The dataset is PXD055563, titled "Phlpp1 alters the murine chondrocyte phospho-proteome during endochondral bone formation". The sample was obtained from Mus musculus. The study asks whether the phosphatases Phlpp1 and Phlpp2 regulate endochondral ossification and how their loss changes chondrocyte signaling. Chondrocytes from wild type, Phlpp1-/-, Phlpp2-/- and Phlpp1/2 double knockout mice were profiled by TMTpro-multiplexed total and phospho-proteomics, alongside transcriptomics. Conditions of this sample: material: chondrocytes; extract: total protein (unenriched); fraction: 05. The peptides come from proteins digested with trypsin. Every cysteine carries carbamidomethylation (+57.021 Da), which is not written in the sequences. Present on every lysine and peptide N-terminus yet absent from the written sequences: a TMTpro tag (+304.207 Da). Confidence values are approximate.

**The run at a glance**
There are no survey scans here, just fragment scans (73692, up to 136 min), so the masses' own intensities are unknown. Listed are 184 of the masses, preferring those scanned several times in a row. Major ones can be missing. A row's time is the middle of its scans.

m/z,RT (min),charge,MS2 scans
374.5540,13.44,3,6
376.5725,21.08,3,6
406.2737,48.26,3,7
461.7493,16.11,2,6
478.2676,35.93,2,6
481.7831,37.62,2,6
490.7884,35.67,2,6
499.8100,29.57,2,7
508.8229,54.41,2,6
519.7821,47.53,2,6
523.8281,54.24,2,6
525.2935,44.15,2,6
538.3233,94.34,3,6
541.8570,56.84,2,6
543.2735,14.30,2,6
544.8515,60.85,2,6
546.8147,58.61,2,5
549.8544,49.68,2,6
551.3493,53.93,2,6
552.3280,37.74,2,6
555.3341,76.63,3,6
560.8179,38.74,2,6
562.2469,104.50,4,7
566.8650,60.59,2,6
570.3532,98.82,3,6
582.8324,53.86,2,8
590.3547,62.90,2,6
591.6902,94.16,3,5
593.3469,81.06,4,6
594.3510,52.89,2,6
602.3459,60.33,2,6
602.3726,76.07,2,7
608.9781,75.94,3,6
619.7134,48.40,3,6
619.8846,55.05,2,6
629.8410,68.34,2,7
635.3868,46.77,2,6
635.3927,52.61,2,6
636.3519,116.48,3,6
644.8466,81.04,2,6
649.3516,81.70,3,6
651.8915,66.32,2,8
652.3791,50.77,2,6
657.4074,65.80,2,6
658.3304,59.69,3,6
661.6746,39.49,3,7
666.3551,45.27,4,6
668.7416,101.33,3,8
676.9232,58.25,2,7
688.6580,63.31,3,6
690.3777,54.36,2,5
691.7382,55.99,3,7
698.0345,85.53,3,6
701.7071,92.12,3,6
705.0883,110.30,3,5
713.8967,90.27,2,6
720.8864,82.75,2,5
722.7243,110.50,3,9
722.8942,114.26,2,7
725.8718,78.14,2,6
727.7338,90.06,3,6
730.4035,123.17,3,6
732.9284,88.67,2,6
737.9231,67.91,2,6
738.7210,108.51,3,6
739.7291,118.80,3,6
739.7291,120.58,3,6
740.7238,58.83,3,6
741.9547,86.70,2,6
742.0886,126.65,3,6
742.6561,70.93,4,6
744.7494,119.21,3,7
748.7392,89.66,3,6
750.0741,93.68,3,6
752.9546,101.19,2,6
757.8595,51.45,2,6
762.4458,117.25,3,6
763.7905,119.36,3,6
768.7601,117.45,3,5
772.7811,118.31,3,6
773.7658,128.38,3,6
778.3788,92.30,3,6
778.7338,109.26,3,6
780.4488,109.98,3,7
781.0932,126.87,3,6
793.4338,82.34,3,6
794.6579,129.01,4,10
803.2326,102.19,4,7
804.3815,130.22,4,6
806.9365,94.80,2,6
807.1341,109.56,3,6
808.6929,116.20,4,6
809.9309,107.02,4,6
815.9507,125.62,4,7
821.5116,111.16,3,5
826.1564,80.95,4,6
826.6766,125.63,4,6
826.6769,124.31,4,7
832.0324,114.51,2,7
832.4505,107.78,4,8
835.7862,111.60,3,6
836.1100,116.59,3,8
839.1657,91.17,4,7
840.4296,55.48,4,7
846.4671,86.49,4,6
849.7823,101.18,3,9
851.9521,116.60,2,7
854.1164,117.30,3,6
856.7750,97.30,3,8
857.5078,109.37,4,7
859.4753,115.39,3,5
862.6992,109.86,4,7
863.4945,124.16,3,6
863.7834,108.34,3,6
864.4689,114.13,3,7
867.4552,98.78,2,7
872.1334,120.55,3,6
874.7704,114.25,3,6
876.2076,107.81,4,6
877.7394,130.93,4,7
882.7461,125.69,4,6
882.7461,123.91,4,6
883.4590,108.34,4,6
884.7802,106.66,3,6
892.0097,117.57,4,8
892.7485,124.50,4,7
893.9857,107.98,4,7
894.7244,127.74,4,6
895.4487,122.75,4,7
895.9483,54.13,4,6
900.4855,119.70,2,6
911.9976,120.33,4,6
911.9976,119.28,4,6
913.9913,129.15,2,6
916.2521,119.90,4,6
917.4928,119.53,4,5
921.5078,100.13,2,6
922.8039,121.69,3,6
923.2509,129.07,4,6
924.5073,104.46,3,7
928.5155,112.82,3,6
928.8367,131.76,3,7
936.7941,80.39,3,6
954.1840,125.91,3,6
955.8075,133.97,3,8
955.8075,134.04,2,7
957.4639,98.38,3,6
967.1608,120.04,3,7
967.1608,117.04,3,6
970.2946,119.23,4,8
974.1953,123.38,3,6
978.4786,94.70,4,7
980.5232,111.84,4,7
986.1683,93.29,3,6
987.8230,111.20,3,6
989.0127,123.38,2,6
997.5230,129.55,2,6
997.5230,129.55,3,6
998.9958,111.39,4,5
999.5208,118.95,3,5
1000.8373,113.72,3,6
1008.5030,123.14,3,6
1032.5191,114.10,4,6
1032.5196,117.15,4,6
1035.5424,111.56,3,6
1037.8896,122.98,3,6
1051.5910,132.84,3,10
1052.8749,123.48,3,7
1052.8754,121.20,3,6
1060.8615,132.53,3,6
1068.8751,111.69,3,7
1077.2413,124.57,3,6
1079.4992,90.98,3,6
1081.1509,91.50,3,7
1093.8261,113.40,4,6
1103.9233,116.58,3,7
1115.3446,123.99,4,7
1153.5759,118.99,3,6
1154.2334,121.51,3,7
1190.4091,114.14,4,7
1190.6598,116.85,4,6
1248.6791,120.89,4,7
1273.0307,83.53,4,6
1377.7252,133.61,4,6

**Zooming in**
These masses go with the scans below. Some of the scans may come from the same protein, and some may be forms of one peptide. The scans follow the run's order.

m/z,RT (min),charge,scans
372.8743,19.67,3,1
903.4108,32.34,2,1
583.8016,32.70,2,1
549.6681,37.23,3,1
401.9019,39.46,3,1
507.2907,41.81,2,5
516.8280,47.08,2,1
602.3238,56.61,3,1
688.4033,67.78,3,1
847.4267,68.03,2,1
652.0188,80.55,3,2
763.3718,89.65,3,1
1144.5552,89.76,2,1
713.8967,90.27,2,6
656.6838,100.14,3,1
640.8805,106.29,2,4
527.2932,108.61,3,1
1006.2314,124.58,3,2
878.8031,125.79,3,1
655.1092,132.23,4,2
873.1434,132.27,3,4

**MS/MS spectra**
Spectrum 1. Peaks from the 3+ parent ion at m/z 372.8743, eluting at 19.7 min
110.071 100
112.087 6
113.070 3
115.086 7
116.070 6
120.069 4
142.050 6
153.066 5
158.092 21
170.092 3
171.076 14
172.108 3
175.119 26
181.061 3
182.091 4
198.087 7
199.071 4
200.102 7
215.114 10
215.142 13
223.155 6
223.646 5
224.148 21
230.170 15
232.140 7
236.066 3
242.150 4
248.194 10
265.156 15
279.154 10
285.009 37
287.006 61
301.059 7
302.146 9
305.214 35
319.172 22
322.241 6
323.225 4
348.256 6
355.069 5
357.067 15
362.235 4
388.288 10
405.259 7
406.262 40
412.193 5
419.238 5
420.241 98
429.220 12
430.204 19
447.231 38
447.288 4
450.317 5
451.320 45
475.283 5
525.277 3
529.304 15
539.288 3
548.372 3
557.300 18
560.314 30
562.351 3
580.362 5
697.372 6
Fragment matches: 110.071 -> Imm-H, 112.087 -> Imm-R-NH3, 158.092 -> y1-NH3, 175.119 -> y1, 215.114 -> y2-NH3, 232.140 -> y2, 242.150 -> internal LQ, 279.154 -> b2 2+, 302.146 -> y3-NH3, 305.214 -> cleaved tag, 319.172 -> y3, 420.241 -> b1, 429.220 -> y4-H2O, 430.204 -> y4-NH3, 447.231 -> y4, 529.304 -> a2, 539.288 -> b2-H2O, 557.300 -> b2, 560.314 -> y5, 697.372 -> y6
Candidate sequences:
1. DHLQSGR (99%)
Protein: ATP-dependent RNA helicase DDX50 (Ddx50, Q99MJ9)

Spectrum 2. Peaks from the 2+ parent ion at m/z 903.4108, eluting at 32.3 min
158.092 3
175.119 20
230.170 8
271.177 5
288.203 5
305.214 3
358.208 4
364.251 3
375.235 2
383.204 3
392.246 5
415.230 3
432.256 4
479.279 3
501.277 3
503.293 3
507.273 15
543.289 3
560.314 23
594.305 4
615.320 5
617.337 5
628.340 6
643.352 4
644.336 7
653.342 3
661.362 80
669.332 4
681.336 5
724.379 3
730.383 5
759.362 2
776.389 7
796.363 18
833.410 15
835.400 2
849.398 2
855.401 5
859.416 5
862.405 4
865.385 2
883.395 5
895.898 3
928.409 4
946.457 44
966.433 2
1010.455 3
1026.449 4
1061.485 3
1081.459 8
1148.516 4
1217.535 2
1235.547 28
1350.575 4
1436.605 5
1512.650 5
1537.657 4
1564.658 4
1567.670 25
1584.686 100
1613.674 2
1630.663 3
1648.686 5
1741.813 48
Fragment matches: 158.092 -> y1-NH3, 175.119 -> y1, 271.177 -> y2-NH3, 288.203 -> y2, 305.214 -> cleaved tag, 358.208 -> y3-NH3, 364.251 -> a1, 375.235 -> y3, 392.246 -> b1, 415.230 -> y4-NH3, 432.256 -> y4, 479.279 -> a2, 503.293 -> y5, 507.273 -> b2, 543.289 -> y6-NH3, 560.314 -> y6, 594.305 -> b3, 643.352 -> y7-H2O, 644.336 -> y7-NH3, 653.342 -> a4, 661.362 -> y7, 681.336 -> b4, 759.362 -> y8-NH3, 776.389 -> y8, 796.363 -> b5, 855.401 -> a6, 865.385 -> b6-H2O, 883.395 -> b6, 946.457 -> y10-CH4SO, 966.433 -> b7-CH4SO, 1010.455 -> y10, 1061.485 -> y11-CH4SO, 1081.459 -> b8-CH4SO, 1148.516 -> y12-CH4SO, 1235.547 -> y13-CH4SO, 1350.575 -> y14-CH4SO
Candidate sequences:
1. SDSSDSM(ox)DTGAGSIR (99%)
Protein: ATPase inhibitor, mitochondrial (Atp5if1, O35143)

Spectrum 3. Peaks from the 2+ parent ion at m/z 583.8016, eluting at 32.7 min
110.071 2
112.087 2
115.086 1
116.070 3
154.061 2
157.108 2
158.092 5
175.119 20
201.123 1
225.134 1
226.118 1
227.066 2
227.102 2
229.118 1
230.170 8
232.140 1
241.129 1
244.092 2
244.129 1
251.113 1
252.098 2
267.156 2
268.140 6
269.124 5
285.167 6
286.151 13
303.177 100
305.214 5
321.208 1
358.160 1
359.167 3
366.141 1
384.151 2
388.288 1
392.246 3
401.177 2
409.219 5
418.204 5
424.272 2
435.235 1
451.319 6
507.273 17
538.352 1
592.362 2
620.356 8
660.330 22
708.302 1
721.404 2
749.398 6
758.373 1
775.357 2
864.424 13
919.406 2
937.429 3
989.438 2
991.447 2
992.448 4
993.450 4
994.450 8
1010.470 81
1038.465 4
Fragment matches: 112.087 -> Imm-R-NH3, 157.108 -> y1-H2O, 158.092 -> y1-NH3, 175.119 -> y1, 201.123 -> internal DL-CO, 229.118 -> internal DL, 244.092 -> internal DQ, 285.167 -> y2-H2O, 286.151 -> y2-NH3, 303.177 -> y2, 305.214 -> cleaved tag, 358.160 -> internal DLE, 392.246 -> b1, 401.177 -> y3-NH3, 418.204 -> y3, 507.273 -> b2, 592.362 -> a3, 620.356 -> b3, 660.330 -> y5, 721.404 -> a4, 749.398 -> b4, 775.357 -> y6, 864.424 -> b5
Candidate sequences:
1. SDLEDQR (99%)
Protein: Ras-related protein Rab-27A (Rab27a, Q9ERI2)

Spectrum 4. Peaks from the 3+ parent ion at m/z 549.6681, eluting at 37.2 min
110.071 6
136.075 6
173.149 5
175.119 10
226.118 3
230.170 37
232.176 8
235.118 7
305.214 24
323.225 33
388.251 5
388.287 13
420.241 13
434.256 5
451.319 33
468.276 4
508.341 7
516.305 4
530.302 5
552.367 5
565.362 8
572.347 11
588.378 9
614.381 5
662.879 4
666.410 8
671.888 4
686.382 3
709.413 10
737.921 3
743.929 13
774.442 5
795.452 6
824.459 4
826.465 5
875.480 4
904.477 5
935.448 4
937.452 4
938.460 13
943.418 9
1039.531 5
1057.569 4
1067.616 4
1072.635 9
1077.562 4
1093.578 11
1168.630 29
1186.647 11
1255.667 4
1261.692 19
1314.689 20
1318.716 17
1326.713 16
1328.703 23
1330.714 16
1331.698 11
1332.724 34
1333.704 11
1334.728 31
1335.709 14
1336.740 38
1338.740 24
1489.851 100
Fragment matches: 305.214 -> cleaved tag, 420.241 -> b1, 451.319 -> y1, 508.341 -> y2, 565.362 -> y3, 614.381 -> y6 2+, 666.410 -> y4, 795.452 -> y5
Candidate sequences:
1. DKETGGK (90%)
Protein: Structural maintenance of chromosomes protein 2 (Smc2, Q8CG48)

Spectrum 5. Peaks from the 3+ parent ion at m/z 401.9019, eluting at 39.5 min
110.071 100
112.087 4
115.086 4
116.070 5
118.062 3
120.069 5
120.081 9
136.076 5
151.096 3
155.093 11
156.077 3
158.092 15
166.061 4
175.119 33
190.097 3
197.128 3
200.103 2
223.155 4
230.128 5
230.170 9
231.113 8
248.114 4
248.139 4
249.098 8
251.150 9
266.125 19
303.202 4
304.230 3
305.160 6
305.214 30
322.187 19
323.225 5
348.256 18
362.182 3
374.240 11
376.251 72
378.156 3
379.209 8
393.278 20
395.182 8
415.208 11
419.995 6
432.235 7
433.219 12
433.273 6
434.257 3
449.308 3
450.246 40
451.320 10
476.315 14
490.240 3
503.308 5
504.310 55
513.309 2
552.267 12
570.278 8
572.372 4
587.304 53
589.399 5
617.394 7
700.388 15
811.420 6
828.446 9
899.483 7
Fragment matches: 110.071 -> Imm-H, 112.087 -> Imm-R-NH3, 120.081 -> Imm-F, 158.092 -> y1-NH3, 175.119 -> y1, 223.155 -> internal IH-CO, 251.150 -> internal IH, 266.125 -> internal HQ, 305.160 -> y2-NH3, 305.214 -> cleaved tag, 322.187 -> y2, 348.256 -> a1, 376.251 -> b1, 379.209 -> internal QIH, 432.235 -> y3-H2O, 433.219 -> y3-NH3, 450.246 -> y3, 476.315 -> a2, 504.310 -> b2, 570.278 -> y4-NH3, 587.304 -> y4, 589.399 -> a3, 617.394 -> b3, 700.388 -> y5, 811.420 -> y6-NH3, 828.446 -> y6
Candidate sequences:
1. AQIHQFR (99%)
Protein: Cullin-4B (Cul4b, A2A432)

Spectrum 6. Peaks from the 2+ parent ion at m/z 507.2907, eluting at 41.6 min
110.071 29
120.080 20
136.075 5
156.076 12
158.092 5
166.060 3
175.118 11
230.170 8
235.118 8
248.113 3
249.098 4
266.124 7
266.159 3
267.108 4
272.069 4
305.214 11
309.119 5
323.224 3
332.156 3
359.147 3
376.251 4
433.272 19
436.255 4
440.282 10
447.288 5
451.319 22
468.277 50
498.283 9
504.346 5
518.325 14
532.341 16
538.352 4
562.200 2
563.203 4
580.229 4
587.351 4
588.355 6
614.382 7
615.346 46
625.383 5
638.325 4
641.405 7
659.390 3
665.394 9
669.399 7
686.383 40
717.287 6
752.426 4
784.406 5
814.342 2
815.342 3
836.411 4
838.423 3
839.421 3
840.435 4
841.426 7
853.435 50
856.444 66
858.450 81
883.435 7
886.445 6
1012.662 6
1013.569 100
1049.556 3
Fragment matches: 120.080 -> Imm-F, 158.092 -> y1-NH3, 175.118 -> y1, 305.214 -> cleaved tag, 332.156 -> y3-NH3, 376.251 -> b1, 447.288 -> b2, 498.283 -> prec-H2O 2+, 518.325 -> b3, 638.325 -> y6, 665.394 -> b4, 752.426 -> b5, 1013.569 -> prec
Candidate sequences:
1. AAAFSSR (90%)
Protein: Cullin-7 (Cul7, Q8VE73)

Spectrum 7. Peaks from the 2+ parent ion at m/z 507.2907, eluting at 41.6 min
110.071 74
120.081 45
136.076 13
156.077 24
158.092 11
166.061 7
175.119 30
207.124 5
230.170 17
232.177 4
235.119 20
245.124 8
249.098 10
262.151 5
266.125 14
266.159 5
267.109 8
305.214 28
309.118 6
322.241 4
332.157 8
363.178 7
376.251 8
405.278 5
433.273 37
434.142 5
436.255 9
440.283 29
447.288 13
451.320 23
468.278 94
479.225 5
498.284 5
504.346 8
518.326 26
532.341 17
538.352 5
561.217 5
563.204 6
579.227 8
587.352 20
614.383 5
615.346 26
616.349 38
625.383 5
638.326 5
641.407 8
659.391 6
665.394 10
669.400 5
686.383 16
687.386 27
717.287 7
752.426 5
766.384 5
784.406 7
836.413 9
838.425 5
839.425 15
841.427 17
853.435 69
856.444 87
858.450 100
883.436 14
The same precursor as scan 6 and at about the same time. Recurring here: scan 6's b1, b2, b3, b4, b5, y1 and y6.
Fragment matches: 120.081 -> Imm-F, 158.092 -> y1-NH3, 175.119 -> y1, 245.124 -> y2-NH3, 262.151 -> y2, 305.214 -> cleaved tag, 332.157 -> y3-NH3, 376.251 -> b1, 447.288 -> b2, 479.225 -> y4-NH3, 498.284 -> prec-H2O 2+, 518.326 -> b3, 638.326 -> y6, 665.394 -> b4, 752.426 -> b5
Candidate sequences:
1. AAAFSSR (99%)
Protein: Cullin-7 (Cul7, Q8VE73)

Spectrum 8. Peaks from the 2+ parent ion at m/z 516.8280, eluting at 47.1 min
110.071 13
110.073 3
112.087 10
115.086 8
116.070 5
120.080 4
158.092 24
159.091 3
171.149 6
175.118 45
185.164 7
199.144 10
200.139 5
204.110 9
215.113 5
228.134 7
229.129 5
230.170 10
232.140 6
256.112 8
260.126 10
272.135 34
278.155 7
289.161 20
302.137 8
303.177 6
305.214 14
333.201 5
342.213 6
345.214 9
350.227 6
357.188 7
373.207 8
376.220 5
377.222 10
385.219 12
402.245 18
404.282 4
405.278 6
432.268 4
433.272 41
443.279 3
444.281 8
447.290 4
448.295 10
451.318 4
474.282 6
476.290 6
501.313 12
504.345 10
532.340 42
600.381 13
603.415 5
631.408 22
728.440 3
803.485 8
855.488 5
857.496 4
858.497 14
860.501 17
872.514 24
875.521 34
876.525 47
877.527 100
Fragment matches: 112.087 -> Imm-R-NH3, 158.092 -> y1-NH3, 175.118 -> y1, 215.113 -> y2-NH3, 228.134 -> internal IGG, 232.140 -> y2, 272.135 -> y3-NH3, 289.161 -> y3, 305.214 -> cleaved tag, 385.219 -> y4-NH3, 402.245 -> y4, 405.278 -> a1, 433.272 -> b1, 501.313 -> y5, 504.345 -> a2, 532.340 -> b2, 600.381 -> y6, 603.415 -> a3, 631.408 -> b3
Candidate sequences:
1. QVVIGGR (99%)
Protein: Structural maintenance of chromosomes protein 2 (Smc2, Q8CG48)

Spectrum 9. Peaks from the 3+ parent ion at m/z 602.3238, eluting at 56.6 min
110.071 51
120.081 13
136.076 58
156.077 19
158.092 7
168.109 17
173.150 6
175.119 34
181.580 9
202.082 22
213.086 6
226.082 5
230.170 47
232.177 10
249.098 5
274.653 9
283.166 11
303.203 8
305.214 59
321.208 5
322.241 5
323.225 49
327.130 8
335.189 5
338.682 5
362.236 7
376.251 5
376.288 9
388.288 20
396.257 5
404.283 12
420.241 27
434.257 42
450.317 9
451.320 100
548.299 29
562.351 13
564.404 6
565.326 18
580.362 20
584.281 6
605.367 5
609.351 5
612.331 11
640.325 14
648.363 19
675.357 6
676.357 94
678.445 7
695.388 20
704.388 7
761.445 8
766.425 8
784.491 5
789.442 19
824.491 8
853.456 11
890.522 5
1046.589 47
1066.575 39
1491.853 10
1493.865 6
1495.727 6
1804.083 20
Fragment matches: 136.076 -> Imm-Y, 305.214 -> cleaved tag, 434.257 -> b1, 451.320 -> y1, 548.299 -> b2, 562.351 -> y2-H2O, 580.362 -> y2, 648.363 -> a3, 676.357 -> b3, 695.388 -> y3, 761.445 -> a4, 766.425 -> y4, 789.442 -> b4, 853.456 -> y5
Candidate sequences:
1. ENQIYSADEK (99%)
Protein: NKAP-like protein (Nkapl, Q5SZT7) (or a close relative)

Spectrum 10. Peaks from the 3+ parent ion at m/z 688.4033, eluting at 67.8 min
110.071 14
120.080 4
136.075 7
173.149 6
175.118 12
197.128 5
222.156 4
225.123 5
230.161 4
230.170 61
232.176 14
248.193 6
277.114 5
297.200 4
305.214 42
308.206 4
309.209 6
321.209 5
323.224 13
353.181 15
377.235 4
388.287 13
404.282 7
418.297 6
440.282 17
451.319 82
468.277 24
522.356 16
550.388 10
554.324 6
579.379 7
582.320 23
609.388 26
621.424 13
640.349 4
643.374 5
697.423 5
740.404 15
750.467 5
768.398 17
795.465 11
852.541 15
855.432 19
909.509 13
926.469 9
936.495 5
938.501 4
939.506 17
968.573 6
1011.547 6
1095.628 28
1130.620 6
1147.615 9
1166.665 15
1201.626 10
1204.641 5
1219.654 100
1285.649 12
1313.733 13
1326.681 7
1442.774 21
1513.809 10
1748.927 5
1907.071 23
Fragment matches: 120.080 -> Imm-F, 305.214 -> cleaved tag, 451.319 -> y1, 550.388 -> y2, 621.424 -> y3, 750.467 -> y4, 852.541 -> b2, 968.573 -> y6, 1095.628 -> b4, 1166.665 -> b5, 1313.733 -> b6, 1326.681 -> y9, 1442.774 -> b7, 1513.809 -> b8
Candidate sequences:
1. KDQDAFEAVK (99%)
Protein: Structural maintenance of chromosomes protein 2 (Smc2, Q8CG48)

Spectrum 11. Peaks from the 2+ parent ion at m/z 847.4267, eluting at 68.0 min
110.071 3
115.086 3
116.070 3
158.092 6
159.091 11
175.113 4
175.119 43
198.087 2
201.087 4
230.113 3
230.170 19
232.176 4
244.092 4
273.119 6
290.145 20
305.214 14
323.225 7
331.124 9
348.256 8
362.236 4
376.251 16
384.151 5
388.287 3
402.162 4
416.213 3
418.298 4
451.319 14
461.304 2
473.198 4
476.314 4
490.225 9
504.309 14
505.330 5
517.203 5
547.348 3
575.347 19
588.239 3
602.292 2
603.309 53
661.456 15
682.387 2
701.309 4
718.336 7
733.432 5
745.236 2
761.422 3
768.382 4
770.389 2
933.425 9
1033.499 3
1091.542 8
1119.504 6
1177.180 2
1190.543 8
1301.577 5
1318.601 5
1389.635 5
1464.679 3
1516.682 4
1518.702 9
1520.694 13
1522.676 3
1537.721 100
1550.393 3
Fragment matches: 158.092 -> y1-NH3, 159.091 -> Imm-W, 175.119 -> y1, 201.087 -> internal AE, 244.092 -> internal QD, 273.119 -> y2-NH3, 290.145 -> y2, 305.214 -> cleaved tag, 331.124 -> internal SQD, 348.256 -> a1, 376.251 -> b1, 402.162 -> y3-NH3, 473.198 -> y4-NH3, 476.314 -> a2, 490.225 -> y4, 504.309 -> b2, 517.203 -> internal WSQD, 547.348 -> a3, 575.347 -> b3, 603.309 -> y5, 701.309 -> y6-NH3, 718.336 -> y6, 733.432 -> a4, 761.422 -> b4, 933.425 -> y8, 1091.542 -> b7, 1119.504 -> y9, 1190.543 -> y10, 1301.577 -> y11-NH3, 1318.601 -> y11
Candidate sequences:
1. AQAWSQDIAEDR (99%)
Protein: Cullin-7 (Cul7, Q8VE73)

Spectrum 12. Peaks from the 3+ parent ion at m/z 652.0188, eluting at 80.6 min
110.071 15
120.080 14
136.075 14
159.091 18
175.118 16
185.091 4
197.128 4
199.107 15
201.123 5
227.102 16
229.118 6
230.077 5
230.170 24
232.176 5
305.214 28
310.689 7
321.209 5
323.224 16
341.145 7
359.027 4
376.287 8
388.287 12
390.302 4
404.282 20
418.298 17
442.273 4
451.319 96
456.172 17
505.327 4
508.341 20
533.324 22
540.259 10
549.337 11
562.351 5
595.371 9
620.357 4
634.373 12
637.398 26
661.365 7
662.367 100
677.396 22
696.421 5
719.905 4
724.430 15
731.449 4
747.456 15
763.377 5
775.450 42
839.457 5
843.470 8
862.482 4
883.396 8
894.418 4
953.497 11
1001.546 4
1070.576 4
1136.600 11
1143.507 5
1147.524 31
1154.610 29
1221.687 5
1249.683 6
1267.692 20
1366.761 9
Fragment matches: 159.091 -> Imm-W, 199.107 -> internal PE-CO, 227.102 -> internal PE, 230.077 -> internal ND, 305.214 -> cleaved tag, 310.689 -> y2-NH3 2+, 341.145 -> internal PEN, 376.287 -> a1, 404.282 -> b1, 451.319 -> y1, 456.172 -> internal PEND, 505.327 -> a2, 533.324 -> b2, 634.373 -> a3, 637.398 -> y2, 662.367 -> b3, 724.430 -> y3, 747.456 -> a4, 775.450 -> b4, 839.457 -> y4, 953.497 -> y5, 1001.546 -> b6
Candidate sequences:
1. VEEIPENDSWK (99%)
Protein: GDP-fucose protein O-fucosyltransferase 4 (Fut11, Q8BHC9)

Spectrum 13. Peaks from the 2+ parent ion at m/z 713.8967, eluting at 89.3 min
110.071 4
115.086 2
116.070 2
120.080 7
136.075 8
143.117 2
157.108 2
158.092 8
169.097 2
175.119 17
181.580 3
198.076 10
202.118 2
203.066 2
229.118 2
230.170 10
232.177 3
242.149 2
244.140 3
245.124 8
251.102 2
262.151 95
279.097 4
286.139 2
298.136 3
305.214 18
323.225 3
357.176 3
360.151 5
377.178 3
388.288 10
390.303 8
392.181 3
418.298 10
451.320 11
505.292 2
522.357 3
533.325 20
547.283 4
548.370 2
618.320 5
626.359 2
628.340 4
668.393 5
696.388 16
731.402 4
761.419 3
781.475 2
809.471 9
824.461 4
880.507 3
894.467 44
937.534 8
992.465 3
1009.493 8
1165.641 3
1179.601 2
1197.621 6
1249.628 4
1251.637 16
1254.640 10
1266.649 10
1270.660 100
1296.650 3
Fragment matches: 136.075 -> Imm-Y, 157.108 -> y1-H2O, 158.092 -> y1-NH3, 175.119 -> y1, 203.066 -> internal DS, 229.118 -> internal LD, 242.149 -> internal IAG, 244.140 -> y2-H2O, 245.124 -> y2-NH3, 251.102 -> internal DY-CO, 262.151 -> y2, 279.097 -> internal DY, 286.139 -> internal GLD, 305.214 -> cleaved tag, 357.176 -> internal AGLD, 360.151 -> y3-NH3, 377.178 -> y3, 390.303 -> a1, 392.181 -> internal DYI, 418.298 -> b1, 533.325 -> b2, 547.283 -> y5, 618.320 -> y6, 668.393 -> a3, 696.388 -> b3, 731.402 -> y7, 781.475 -> a4, 809.471 -> b4, 880.507 -> b5, 894.467 -> y8, 937.534 -> b6, 992.465 -> y9-NH3, 1009.493 -> y9, 1165.641 -> b8
Candidate sequences:
1. IDYIAGLDSR (99%)
Protein: Adenine phosphoribosyltransferase (Aprt, P08030)

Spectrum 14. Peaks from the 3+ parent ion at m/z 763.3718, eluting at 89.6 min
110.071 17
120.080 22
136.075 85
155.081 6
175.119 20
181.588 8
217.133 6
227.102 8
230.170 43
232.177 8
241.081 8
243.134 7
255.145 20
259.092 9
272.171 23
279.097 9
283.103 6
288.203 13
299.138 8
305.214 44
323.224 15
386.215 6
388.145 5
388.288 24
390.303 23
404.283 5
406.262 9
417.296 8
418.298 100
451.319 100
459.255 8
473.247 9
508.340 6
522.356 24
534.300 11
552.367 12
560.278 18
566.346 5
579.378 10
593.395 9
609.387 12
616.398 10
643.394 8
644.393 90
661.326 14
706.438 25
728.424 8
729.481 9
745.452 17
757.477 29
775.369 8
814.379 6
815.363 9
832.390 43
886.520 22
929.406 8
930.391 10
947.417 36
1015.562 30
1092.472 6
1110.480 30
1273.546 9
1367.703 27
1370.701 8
Fragment matches: 136.075 -> Imm-Y, 175.119 -> y1, 227.102 -> internal PE, 241.081 -> internal EE-H2O, 243.134 -> internal EI, 255.145 -> y2-NH3, 259.092 -> internal EE, 272.171 -> y2, 279.097 -> internal YD, 305.214 -> cleaved tag, 386.215 -> y3, 388.145 -> internal DGNT, 390.303 -> a1, 418.298 -> b1, 473.247 -> y4, 560.278 -> y5, 616.398 -> a3, 644.393 -> b3, 661.326 -> y6, 729.481 -> a4, 757.477 -> b4, 775.369 -> y7, 814.379 -> y8-H2O, 815.363 -> y8-NH3, 832.390 -> y8, 886.520 -> b5, 929.406 -> y9-H2O, 930.391 -> y9-NH3, 947.417 -> y9, 1015.562 -> b6, 1092.472 -> y10-H2O, 1110.480 -> y10, 1273.546 -> y11
Candidate sequences:
1. LPEIEEYYDGNTSSNPR (99%)
Protein: ATP-dependent RNA helicase DDX50 (Ddx50, Q99MJ9)

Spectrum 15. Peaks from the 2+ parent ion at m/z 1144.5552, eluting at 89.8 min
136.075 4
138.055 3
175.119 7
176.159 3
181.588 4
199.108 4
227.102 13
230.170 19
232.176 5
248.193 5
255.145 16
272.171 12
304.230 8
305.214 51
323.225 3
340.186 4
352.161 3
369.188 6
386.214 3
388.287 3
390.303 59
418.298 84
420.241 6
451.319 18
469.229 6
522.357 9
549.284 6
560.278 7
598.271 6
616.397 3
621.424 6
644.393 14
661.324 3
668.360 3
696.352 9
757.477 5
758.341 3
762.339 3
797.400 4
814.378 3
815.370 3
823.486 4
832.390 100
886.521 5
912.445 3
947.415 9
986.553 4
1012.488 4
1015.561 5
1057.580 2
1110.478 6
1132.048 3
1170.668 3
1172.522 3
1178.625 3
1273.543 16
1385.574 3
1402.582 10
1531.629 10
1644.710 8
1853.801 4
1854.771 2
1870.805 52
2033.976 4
The same neutral mass as scan 14, in a different charge state and at about the same time. Shared peaks include that scan's y2, y3, y5, y6, y8, y9, y10 and y11.
Fragment matches: 136.075 -> Imm-Y, 175.119 -> y1, 199.108 -> internal PE-CO, 227.102 -> internal PE, 255.145 -> y2-NH3, 272.171 -> y2, 305.214 -> cleaved tag, 340.186 -> internal PEI, 369.188 -> y3-NH3, 386.214 -> y3, 390.303 -> a1, 418.298 -> b1, 469.229 -> internal PEIE, 560.278 -> y5, 598.271 -> internal PEIEE, 616.397 -> a3, 644.393 -> b3, 661.324 -> y6, 757.477 -> b4, 758.341 -> y7-NH3, 814.378 -> y8-H2O, 815.370 -> y8-NH3, 832.390 -> y8, 886.521 -> b5, 947.415 -> y9, 1015.561 -> b6, 1110.478 -> y10, 1178.625 -> b7, 1273.543 -> y11, 1402.582 -> y12, 1531.629 -> y13, 1644.710 -> y14, 1870.805 -> y16
Candidate sequences:
1. LPEIEEYYDGNTSSNPR (99%)
Protein: ATP-dependent RNA helicase DDX50 (Ddx50, Q99MJ9)

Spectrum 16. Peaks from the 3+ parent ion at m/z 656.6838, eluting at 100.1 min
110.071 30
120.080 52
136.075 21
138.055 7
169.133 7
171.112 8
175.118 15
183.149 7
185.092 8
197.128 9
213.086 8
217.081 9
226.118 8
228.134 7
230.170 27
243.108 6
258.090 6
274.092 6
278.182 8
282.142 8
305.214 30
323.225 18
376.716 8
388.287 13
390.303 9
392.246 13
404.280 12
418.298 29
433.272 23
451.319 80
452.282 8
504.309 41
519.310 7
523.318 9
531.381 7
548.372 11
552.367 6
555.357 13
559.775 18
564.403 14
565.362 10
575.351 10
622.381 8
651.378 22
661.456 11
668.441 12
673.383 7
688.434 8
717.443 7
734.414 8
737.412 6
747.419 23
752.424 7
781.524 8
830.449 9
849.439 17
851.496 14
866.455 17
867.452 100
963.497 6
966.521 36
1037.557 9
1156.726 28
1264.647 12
Fragment matches: 120.080 -> Imm-F, 228.134 -> internal GLG, 243.108 -> internal GQG, 305.214 -> cleaved tag, 433.272 -> b1, 504.309 -> b2, 651.378 -> b3, 734.414 -> b4-H2O, 752.424 -> b4, 849.439 -> b5-H2O, 867.452 -> b5, 966.521 -> b6, 1037.557 -> b7, 1264.647 -> b10-H2O
Candidate sequences:
1. QAFTDVATGSLGQGLGAA (90%)
Protein: Transketolase (Tkt, P40142)

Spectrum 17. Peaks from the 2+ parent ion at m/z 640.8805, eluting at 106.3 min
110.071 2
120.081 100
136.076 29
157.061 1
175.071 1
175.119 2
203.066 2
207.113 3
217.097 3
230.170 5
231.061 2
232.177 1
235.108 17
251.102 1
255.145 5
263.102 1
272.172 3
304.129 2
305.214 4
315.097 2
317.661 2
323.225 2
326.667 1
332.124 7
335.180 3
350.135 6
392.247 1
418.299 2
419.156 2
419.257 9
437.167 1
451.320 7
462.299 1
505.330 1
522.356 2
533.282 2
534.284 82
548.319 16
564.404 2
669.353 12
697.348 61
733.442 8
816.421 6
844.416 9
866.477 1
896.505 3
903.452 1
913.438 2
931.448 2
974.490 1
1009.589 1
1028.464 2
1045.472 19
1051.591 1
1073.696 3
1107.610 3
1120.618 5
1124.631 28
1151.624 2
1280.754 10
Fragment matches: 136.076 -> Imm-Y, 175.119 -> y1, 255.145 -> y2-NH3, 272.172 -> y2, 305.214 -> cleaved tag, 392.247 -> b1, 505.330 -> b2, 548.319 -> y4, 733.442 -> b4, 896.505 -> b5, 1009.589 -> b6, 1280.754 -> prec
Candidate sequences:
1. SLLDYLPR (90%)
Protein: SEC24 homolog C, COPII coat complex component (Sec24c, G3X972)

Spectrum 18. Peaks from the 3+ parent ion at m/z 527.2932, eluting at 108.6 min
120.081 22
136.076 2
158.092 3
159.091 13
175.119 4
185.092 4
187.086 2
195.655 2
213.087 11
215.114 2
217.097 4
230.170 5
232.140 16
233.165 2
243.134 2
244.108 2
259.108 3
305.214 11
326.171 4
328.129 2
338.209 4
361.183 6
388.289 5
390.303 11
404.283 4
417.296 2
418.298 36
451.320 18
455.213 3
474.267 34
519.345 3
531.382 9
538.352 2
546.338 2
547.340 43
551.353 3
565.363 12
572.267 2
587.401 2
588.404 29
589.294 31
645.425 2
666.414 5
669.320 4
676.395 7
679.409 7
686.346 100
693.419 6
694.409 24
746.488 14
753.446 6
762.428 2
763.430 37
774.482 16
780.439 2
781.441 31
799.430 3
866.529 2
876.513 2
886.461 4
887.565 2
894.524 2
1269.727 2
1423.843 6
Fragment matches: 120.081 -> Imm-F, 158.092 -> y1-NH3, 175.119 -> y1, 185.092 -> internal PD-CO, 213.087 -> internal PD, 215.114 -> y2-NH3, 232.140 -> y2, 243.134 -> internal LE, 305.214 -> cleaved tag, 326.171 -> internal LPD, 361.183 -> y3, 390.303 -> a1, 418.298 -> b1, 455.213 -> internal PDLE, 474.267 -> y4, 519.345 -> a2, 547.340 -> b2, 572.267 -> y5-NH3, 589.294 -> y5, 666.414 -> a3, 669.320 -> y6-NH3, 676.395 -> b3-H2O, 686.346 -> y6, 694.409 -> b3, 753.446 -> a4, 763.430 -> b4-H2O, 781.441 -> b4, 799.430 -> y7, 866.529 -> a5, 876.513 -> b5-H2O, 886.461 -> y8, 894.524 -> b5
Candidate sequences:
1. IEFSLPDLEGR (99%)
Protein: 26S proteasome regulatory subunit 7 (Psmc2, P46471)
Apparently also in the isolation window: LLGWIQNK [z=3] - 451.320 -> y1, 531.382 -> b2, 565.363 -> y2, 588.404 -> b3, 693.419 -> y3, 774.482 -> b4, 887.565 -> b5

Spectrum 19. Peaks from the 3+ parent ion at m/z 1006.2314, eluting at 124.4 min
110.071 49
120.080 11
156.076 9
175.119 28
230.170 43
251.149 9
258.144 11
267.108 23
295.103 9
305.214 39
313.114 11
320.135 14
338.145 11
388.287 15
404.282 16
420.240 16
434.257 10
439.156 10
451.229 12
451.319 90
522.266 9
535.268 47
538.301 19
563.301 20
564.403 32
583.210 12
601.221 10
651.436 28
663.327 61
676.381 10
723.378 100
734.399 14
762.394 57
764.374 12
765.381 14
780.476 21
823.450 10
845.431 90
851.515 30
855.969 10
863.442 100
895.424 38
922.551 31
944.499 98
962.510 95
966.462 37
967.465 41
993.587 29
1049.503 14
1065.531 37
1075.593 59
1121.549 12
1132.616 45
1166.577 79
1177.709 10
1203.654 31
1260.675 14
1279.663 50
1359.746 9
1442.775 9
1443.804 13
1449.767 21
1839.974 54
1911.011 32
Fragment matches: 110.071 -> Imm-H, 251.149 -> internal LH, 258.144 -> internal GVT, 267.108 -> internal HE, 305.214 -> cleaved tag, 320.135 -> internal HEA-H2O, 338.145 -> internal HEA, 420.240 -> b1, 451.229 -> internal LHEA, 451.319 -> y1, 535.268 -> b2, 564.403 -> y2, 651.436 -> y3, 663.327 -> b3, 734.399 -> a4, 762.394 -> b4, 780.476 -> y4, 845.431 -> b5-H2O, 851.515 -> y5, 855.969 -> b14 2+, 863.442 -> b5, 922.551 -> y6, 944.499 -> b6-H2O, 962.510 -> b6, 993.587 -> y7, 1075.593 -> b7, 1132.616 -> b8, 1177.709 -> y9, 1203.654 -> b9, 1260.675 -> b10, 1359.746 -> b11, 1442.775 -> b12-H2O, 1443.804 -> y11, 1839.974 -> b15, 1911.011 -> b16
Candidate sequences:
1. DDQVTVIGAGVTLHEALAAAESLK (99%)
Protein: Transketolase (Tkt, P40142)

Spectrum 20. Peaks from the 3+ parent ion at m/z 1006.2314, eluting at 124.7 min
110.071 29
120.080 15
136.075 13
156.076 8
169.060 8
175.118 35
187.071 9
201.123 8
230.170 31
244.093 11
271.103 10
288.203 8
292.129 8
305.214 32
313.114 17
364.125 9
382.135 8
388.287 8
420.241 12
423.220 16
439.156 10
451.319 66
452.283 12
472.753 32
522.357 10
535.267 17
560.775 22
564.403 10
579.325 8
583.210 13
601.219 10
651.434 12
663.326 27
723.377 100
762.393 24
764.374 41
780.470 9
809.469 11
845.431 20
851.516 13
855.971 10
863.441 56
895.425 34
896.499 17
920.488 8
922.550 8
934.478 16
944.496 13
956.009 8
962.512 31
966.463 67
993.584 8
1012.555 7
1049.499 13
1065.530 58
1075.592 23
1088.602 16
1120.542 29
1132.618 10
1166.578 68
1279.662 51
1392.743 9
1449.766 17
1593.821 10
Same precursor as scan 19 and at about the same time. Shared peaks include that scan's b14 2+, y1, y2, y3, y4, y5, y6 and y7.
Fragment matches: 110.071 -> Imm-H, 305.214 -> cleaved tag, 420.241 -> b1, 451.319 -> y1, 535.267 -> b2, 564.403 -> y2, 651.434 -> y3, 663.326 -> b3, 762.393 -> b4, 780.470 -> y4, 845.431 -> b5-H2O, 851.516 -> y5, 855.971 -> b14 2+, 863.441 -> b5, 920.488 -> b15 2+, 922.550 -> y6, 944.496 -> b6-H2O, 956.009 -> b16 2+, 962.512 -> b6, 993.584 -> y7, 1012.555 -> b17 2+, 1075.592 -> b7, 1132.618 -> b8
Candidate sequences:
1. DDQVTVIGAGVTLHEALAAAESLK (99%)
Protein: Transketolase (Tkt, P40142)

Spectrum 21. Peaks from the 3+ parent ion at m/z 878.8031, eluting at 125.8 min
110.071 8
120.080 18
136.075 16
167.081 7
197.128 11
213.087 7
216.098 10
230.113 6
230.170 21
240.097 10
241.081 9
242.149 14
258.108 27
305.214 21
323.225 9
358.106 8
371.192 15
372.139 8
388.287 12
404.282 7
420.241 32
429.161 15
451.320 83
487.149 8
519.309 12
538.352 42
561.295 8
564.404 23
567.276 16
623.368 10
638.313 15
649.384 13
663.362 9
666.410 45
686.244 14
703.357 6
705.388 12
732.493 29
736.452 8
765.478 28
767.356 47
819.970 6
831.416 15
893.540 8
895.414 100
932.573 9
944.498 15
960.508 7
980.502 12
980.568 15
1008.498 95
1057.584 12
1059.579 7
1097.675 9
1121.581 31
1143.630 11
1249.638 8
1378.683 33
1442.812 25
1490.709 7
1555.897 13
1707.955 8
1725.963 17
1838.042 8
Fragment matches: 136.075 -> Imm-Y, 216.098 -> internal SQ, 230.113 -> internal EQ-CO, 240.097 -> internal EQ-H2O, 242.149 -> internal QI, 258.108 -> internal EQ, 305.214 -> cleaved tag, 371.192 -> internal EQI, 420.241 -> b1, 451.320 -> y1, 538.352 -> y2, 567.276 -> b2, 638.313 -> b3, 649.384 -> y3-NH3, 666.410 -> y3, 703.357 -> b4-CH4SO, 765.478 -> y4, 767.356 -> b4, 831.416 -> b5-CH4SO, 893.540 -> y5, 895.414 -> b5, 944.498 -> b6-CH4SO, 980.502 -> a6, 980.568 -> y6, 1008.498 -> b6, 1057.584 -> b7-CH4SO, 1121.581 -> b7, 1143.630 -> y7, 1249.638 -> b8, 1378.683 -> b9
Candidate sequences:
1. N(deam)M(ox)AEQIIQEIYSQVQSK (99%)
Protein: Transketolase (Tkt, P40142)

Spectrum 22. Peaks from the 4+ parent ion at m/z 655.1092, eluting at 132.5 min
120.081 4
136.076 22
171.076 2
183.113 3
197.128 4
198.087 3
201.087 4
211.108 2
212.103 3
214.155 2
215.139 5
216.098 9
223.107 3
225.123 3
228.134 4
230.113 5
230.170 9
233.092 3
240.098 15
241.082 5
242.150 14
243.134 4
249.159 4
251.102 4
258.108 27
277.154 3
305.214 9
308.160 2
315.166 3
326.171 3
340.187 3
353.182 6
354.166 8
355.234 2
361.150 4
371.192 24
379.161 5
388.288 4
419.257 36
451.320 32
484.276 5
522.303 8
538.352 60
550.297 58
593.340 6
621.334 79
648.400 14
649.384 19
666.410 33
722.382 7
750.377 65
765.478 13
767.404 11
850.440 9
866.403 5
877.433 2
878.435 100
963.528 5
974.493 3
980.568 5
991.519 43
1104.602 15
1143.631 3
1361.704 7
Against scan 21, this peptide measures about 16.98 Da lighter. Shared peaks include that scan's y1, y2, y3, y4, y6 and y7. Shifted by that mass: scan 21's b2 to 550.297, b3 to 621.334, b4 to 750.377, b5 to 878.435, b6 to 991.519.
Fragment matches: 136.076 -> Imm-Y, 198.087 -> internal SQ-H2O, 201.087 -> internal AE, 214.155 -> internal QI-CO, 215.139 -> internal EI-CO, 216.098 -> internal SQ, 223.107 -> internal YS-CO, 225.123 -> internal EI-H2O, 228.134 -> internal QV, 230.113 -> internal EQ-CO, 233.092 -> internal YS-H2O, 240.098 -> internal EQ-H2O, 242.150 -> internal QI, 243.134 -> internal EI, 249.159 -> internal IY-CO, 251.102 -> internal YS, 258.108 -> internal EQ, 277.154 -> internal IY, 305.214 -> cleaved tag, 315.166 -> internal SQV, 353.182 -> internal EQI-H2O, 355.234 -> internal QII, 361.150 -> internal YSQ-H2O, 371.192 -> internal EQI, 379.161 -> internal YSQ, 419.257 -> b1, 451.320 -> y1, 484.276 -> internal EQII, 522.303 -> a2, 538.352 -> y2, 550.297 -> b2, 593.340 -> a3, 621.334 -> b3, 648.400 -> y3-H2O, 649.384 -> y3-NH3, 666.410 -> y3, 722.382 -> a4, 750.377 -> b4, 765.478 -> y4, 850.440 -> a5, 878.435 -> b5, 963.528 -> a6, 974.493 -> b6-NH3, 980.568 -> y6, 991.519 -> b6, 1104.602 -> b7, 1143.631 -> y7, 1361.704 -> b9
Candidate sequences:
1. NMAEQIIQEIYSQVQSK (99%)
Protein: Transketolase (Tkt, P40142)

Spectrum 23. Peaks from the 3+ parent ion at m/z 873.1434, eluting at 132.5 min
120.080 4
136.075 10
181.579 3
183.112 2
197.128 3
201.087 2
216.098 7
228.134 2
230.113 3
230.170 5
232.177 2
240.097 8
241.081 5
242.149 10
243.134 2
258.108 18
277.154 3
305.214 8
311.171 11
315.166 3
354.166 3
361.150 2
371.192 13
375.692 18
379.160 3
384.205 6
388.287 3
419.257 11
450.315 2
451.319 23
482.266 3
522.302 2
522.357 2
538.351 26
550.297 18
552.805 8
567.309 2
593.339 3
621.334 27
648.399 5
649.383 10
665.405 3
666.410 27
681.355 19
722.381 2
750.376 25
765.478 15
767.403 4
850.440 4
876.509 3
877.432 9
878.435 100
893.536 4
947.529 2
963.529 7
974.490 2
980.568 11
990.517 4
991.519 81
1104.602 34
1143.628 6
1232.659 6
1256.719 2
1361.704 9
Same neutral mass as scan 22, at another charge and at about the same time. Recurring here: that scan's b7, b9, y1, y2, y3, y4, y6 and y7.
Fragment matches: 136.075 -> Imm-Y, 201.087 -> internal AE, 216.098 -> internal SQ, 228.134 -> internal QV, 230.113 -> internal EQ-CO, 240.097 -> internal EQ-H2O, 242.149 -> internal QI, 243.134 -> internal EI, 258.108 -> internal EQ, 277.154 -> internal IY, 305.214 -> cleaved tag, 315.166 -> internal SQV, 361.150 -> internal YSQ-H2O, 371.192 -> internal EQI, 379.160 -> internal YSQ, 419.257 -> b1, 451.319 -> y1, 522.302 -> a2, 538.351 -> y2, 550.297 -> b2, 593.339 -> a3, 621.334 -> b3, 648.399 -> y3-H2O, 649.383 -> y3-NH3, 666.410 -> y3, 722.381 -> a4, 750.376 -> b4, 765.478 -> y4, 850.440 -> a5, 876.509 -> y5-NH3, 878.435 -> b5, 893.536 -> y5, 963.529 -> a6, 974.490 -> b6-NH3, 980.568 -> y6, 991.519 -> b6, 1104.602 -> b7, 1143.628 -> y7, 1232.659 -> b8, 1256.719 -> y8, 1361.704 -> b9
Candidate sequences:
1. NMAEQIIQEIYSQVQSK (99%)
Protein: Transketolase (Tkt, P40142)

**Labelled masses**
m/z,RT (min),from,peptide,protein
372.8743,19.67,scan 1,DHLQSGR,Ddx50
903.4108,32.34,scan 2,SDSSDSM(ox)DTGAGSIR,Atp5if1
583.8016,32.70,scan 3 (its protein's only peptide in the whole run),SDLEDQR,Rab27a (rests on one peptide)
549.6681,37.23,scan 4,DKETGGK,Smc2
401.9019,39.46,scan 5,AQIHQFR,Cul4b
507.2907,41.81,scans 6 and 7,AAAFSSR,Cul7
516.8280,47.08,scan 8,QVVIGGR,Smc2
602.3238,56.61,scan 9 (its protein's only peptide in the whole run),ENQIYSADEK,Nkapl (or a close relative) (rests on one peptide)
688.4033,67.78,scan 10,KDQDAFEAVK,Smc2
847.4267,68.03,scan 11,AQAWSQDIAEDR,Cul7
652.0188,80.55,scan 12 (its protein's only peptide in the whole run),VEEIPENDSWK,Fut11 (rests on one peptide)
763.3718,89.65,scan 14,LPEIEEYYDGNTSSNPR,Ddx50
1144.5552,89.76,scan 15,LPEIEEYYDGNTSSNPR,Ddx50
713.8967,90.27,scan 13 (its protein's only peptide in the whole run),IDYIAGLDSR,Aprt (rests on one peptide)
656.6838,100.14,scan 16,QAFTDVATGSLGQGLGAA,Tkt
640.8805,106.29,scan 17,SLLDYLPR,Sec24c
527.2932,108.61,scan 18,IEFSLPDLEGR,Psmc2
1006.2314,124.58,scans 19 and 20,DDQVTVIGAGVTLHEALAAAESLK,Tkt
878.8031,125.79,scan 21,N(deam)M(ox)AEQIIQEIYSQVQSK,Tkt
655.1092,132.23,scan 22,NMAEQIIQEIYSQVQSK,Tkt
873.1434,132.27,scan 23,NMAEQIIQEIYSQVQSK,Tkt

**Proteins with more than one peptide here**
- Scans 1, 14 and 15: 2 peptides of ATP-dependent RNA helicase DDX50 (Ddx50, Q99MJ9). These scans cover residues 269-275 and 658-674 of its 734 residues.
- Scans 4, 8 and 10: 3 peptides of Structural maintenance of chromosomes protein 2 (Smc2, Q8CG48). These scans cover residues 106-112, 289-295 and 446-455 of its 1191 residues.
- Scans 6, 7 and 11: 2 peptides of Cullin-7 (Cul7, Q8VE73). These scans cover residues 972-983 and 1065-1071 of its 1689 residues.
- Scans 16, 19, 20, 21, 22 and 23: 3 peptides of Transketolase (Tkt, P40142). These scans cover residues 115-132, 265-281 and 500-523 of its 623 residues.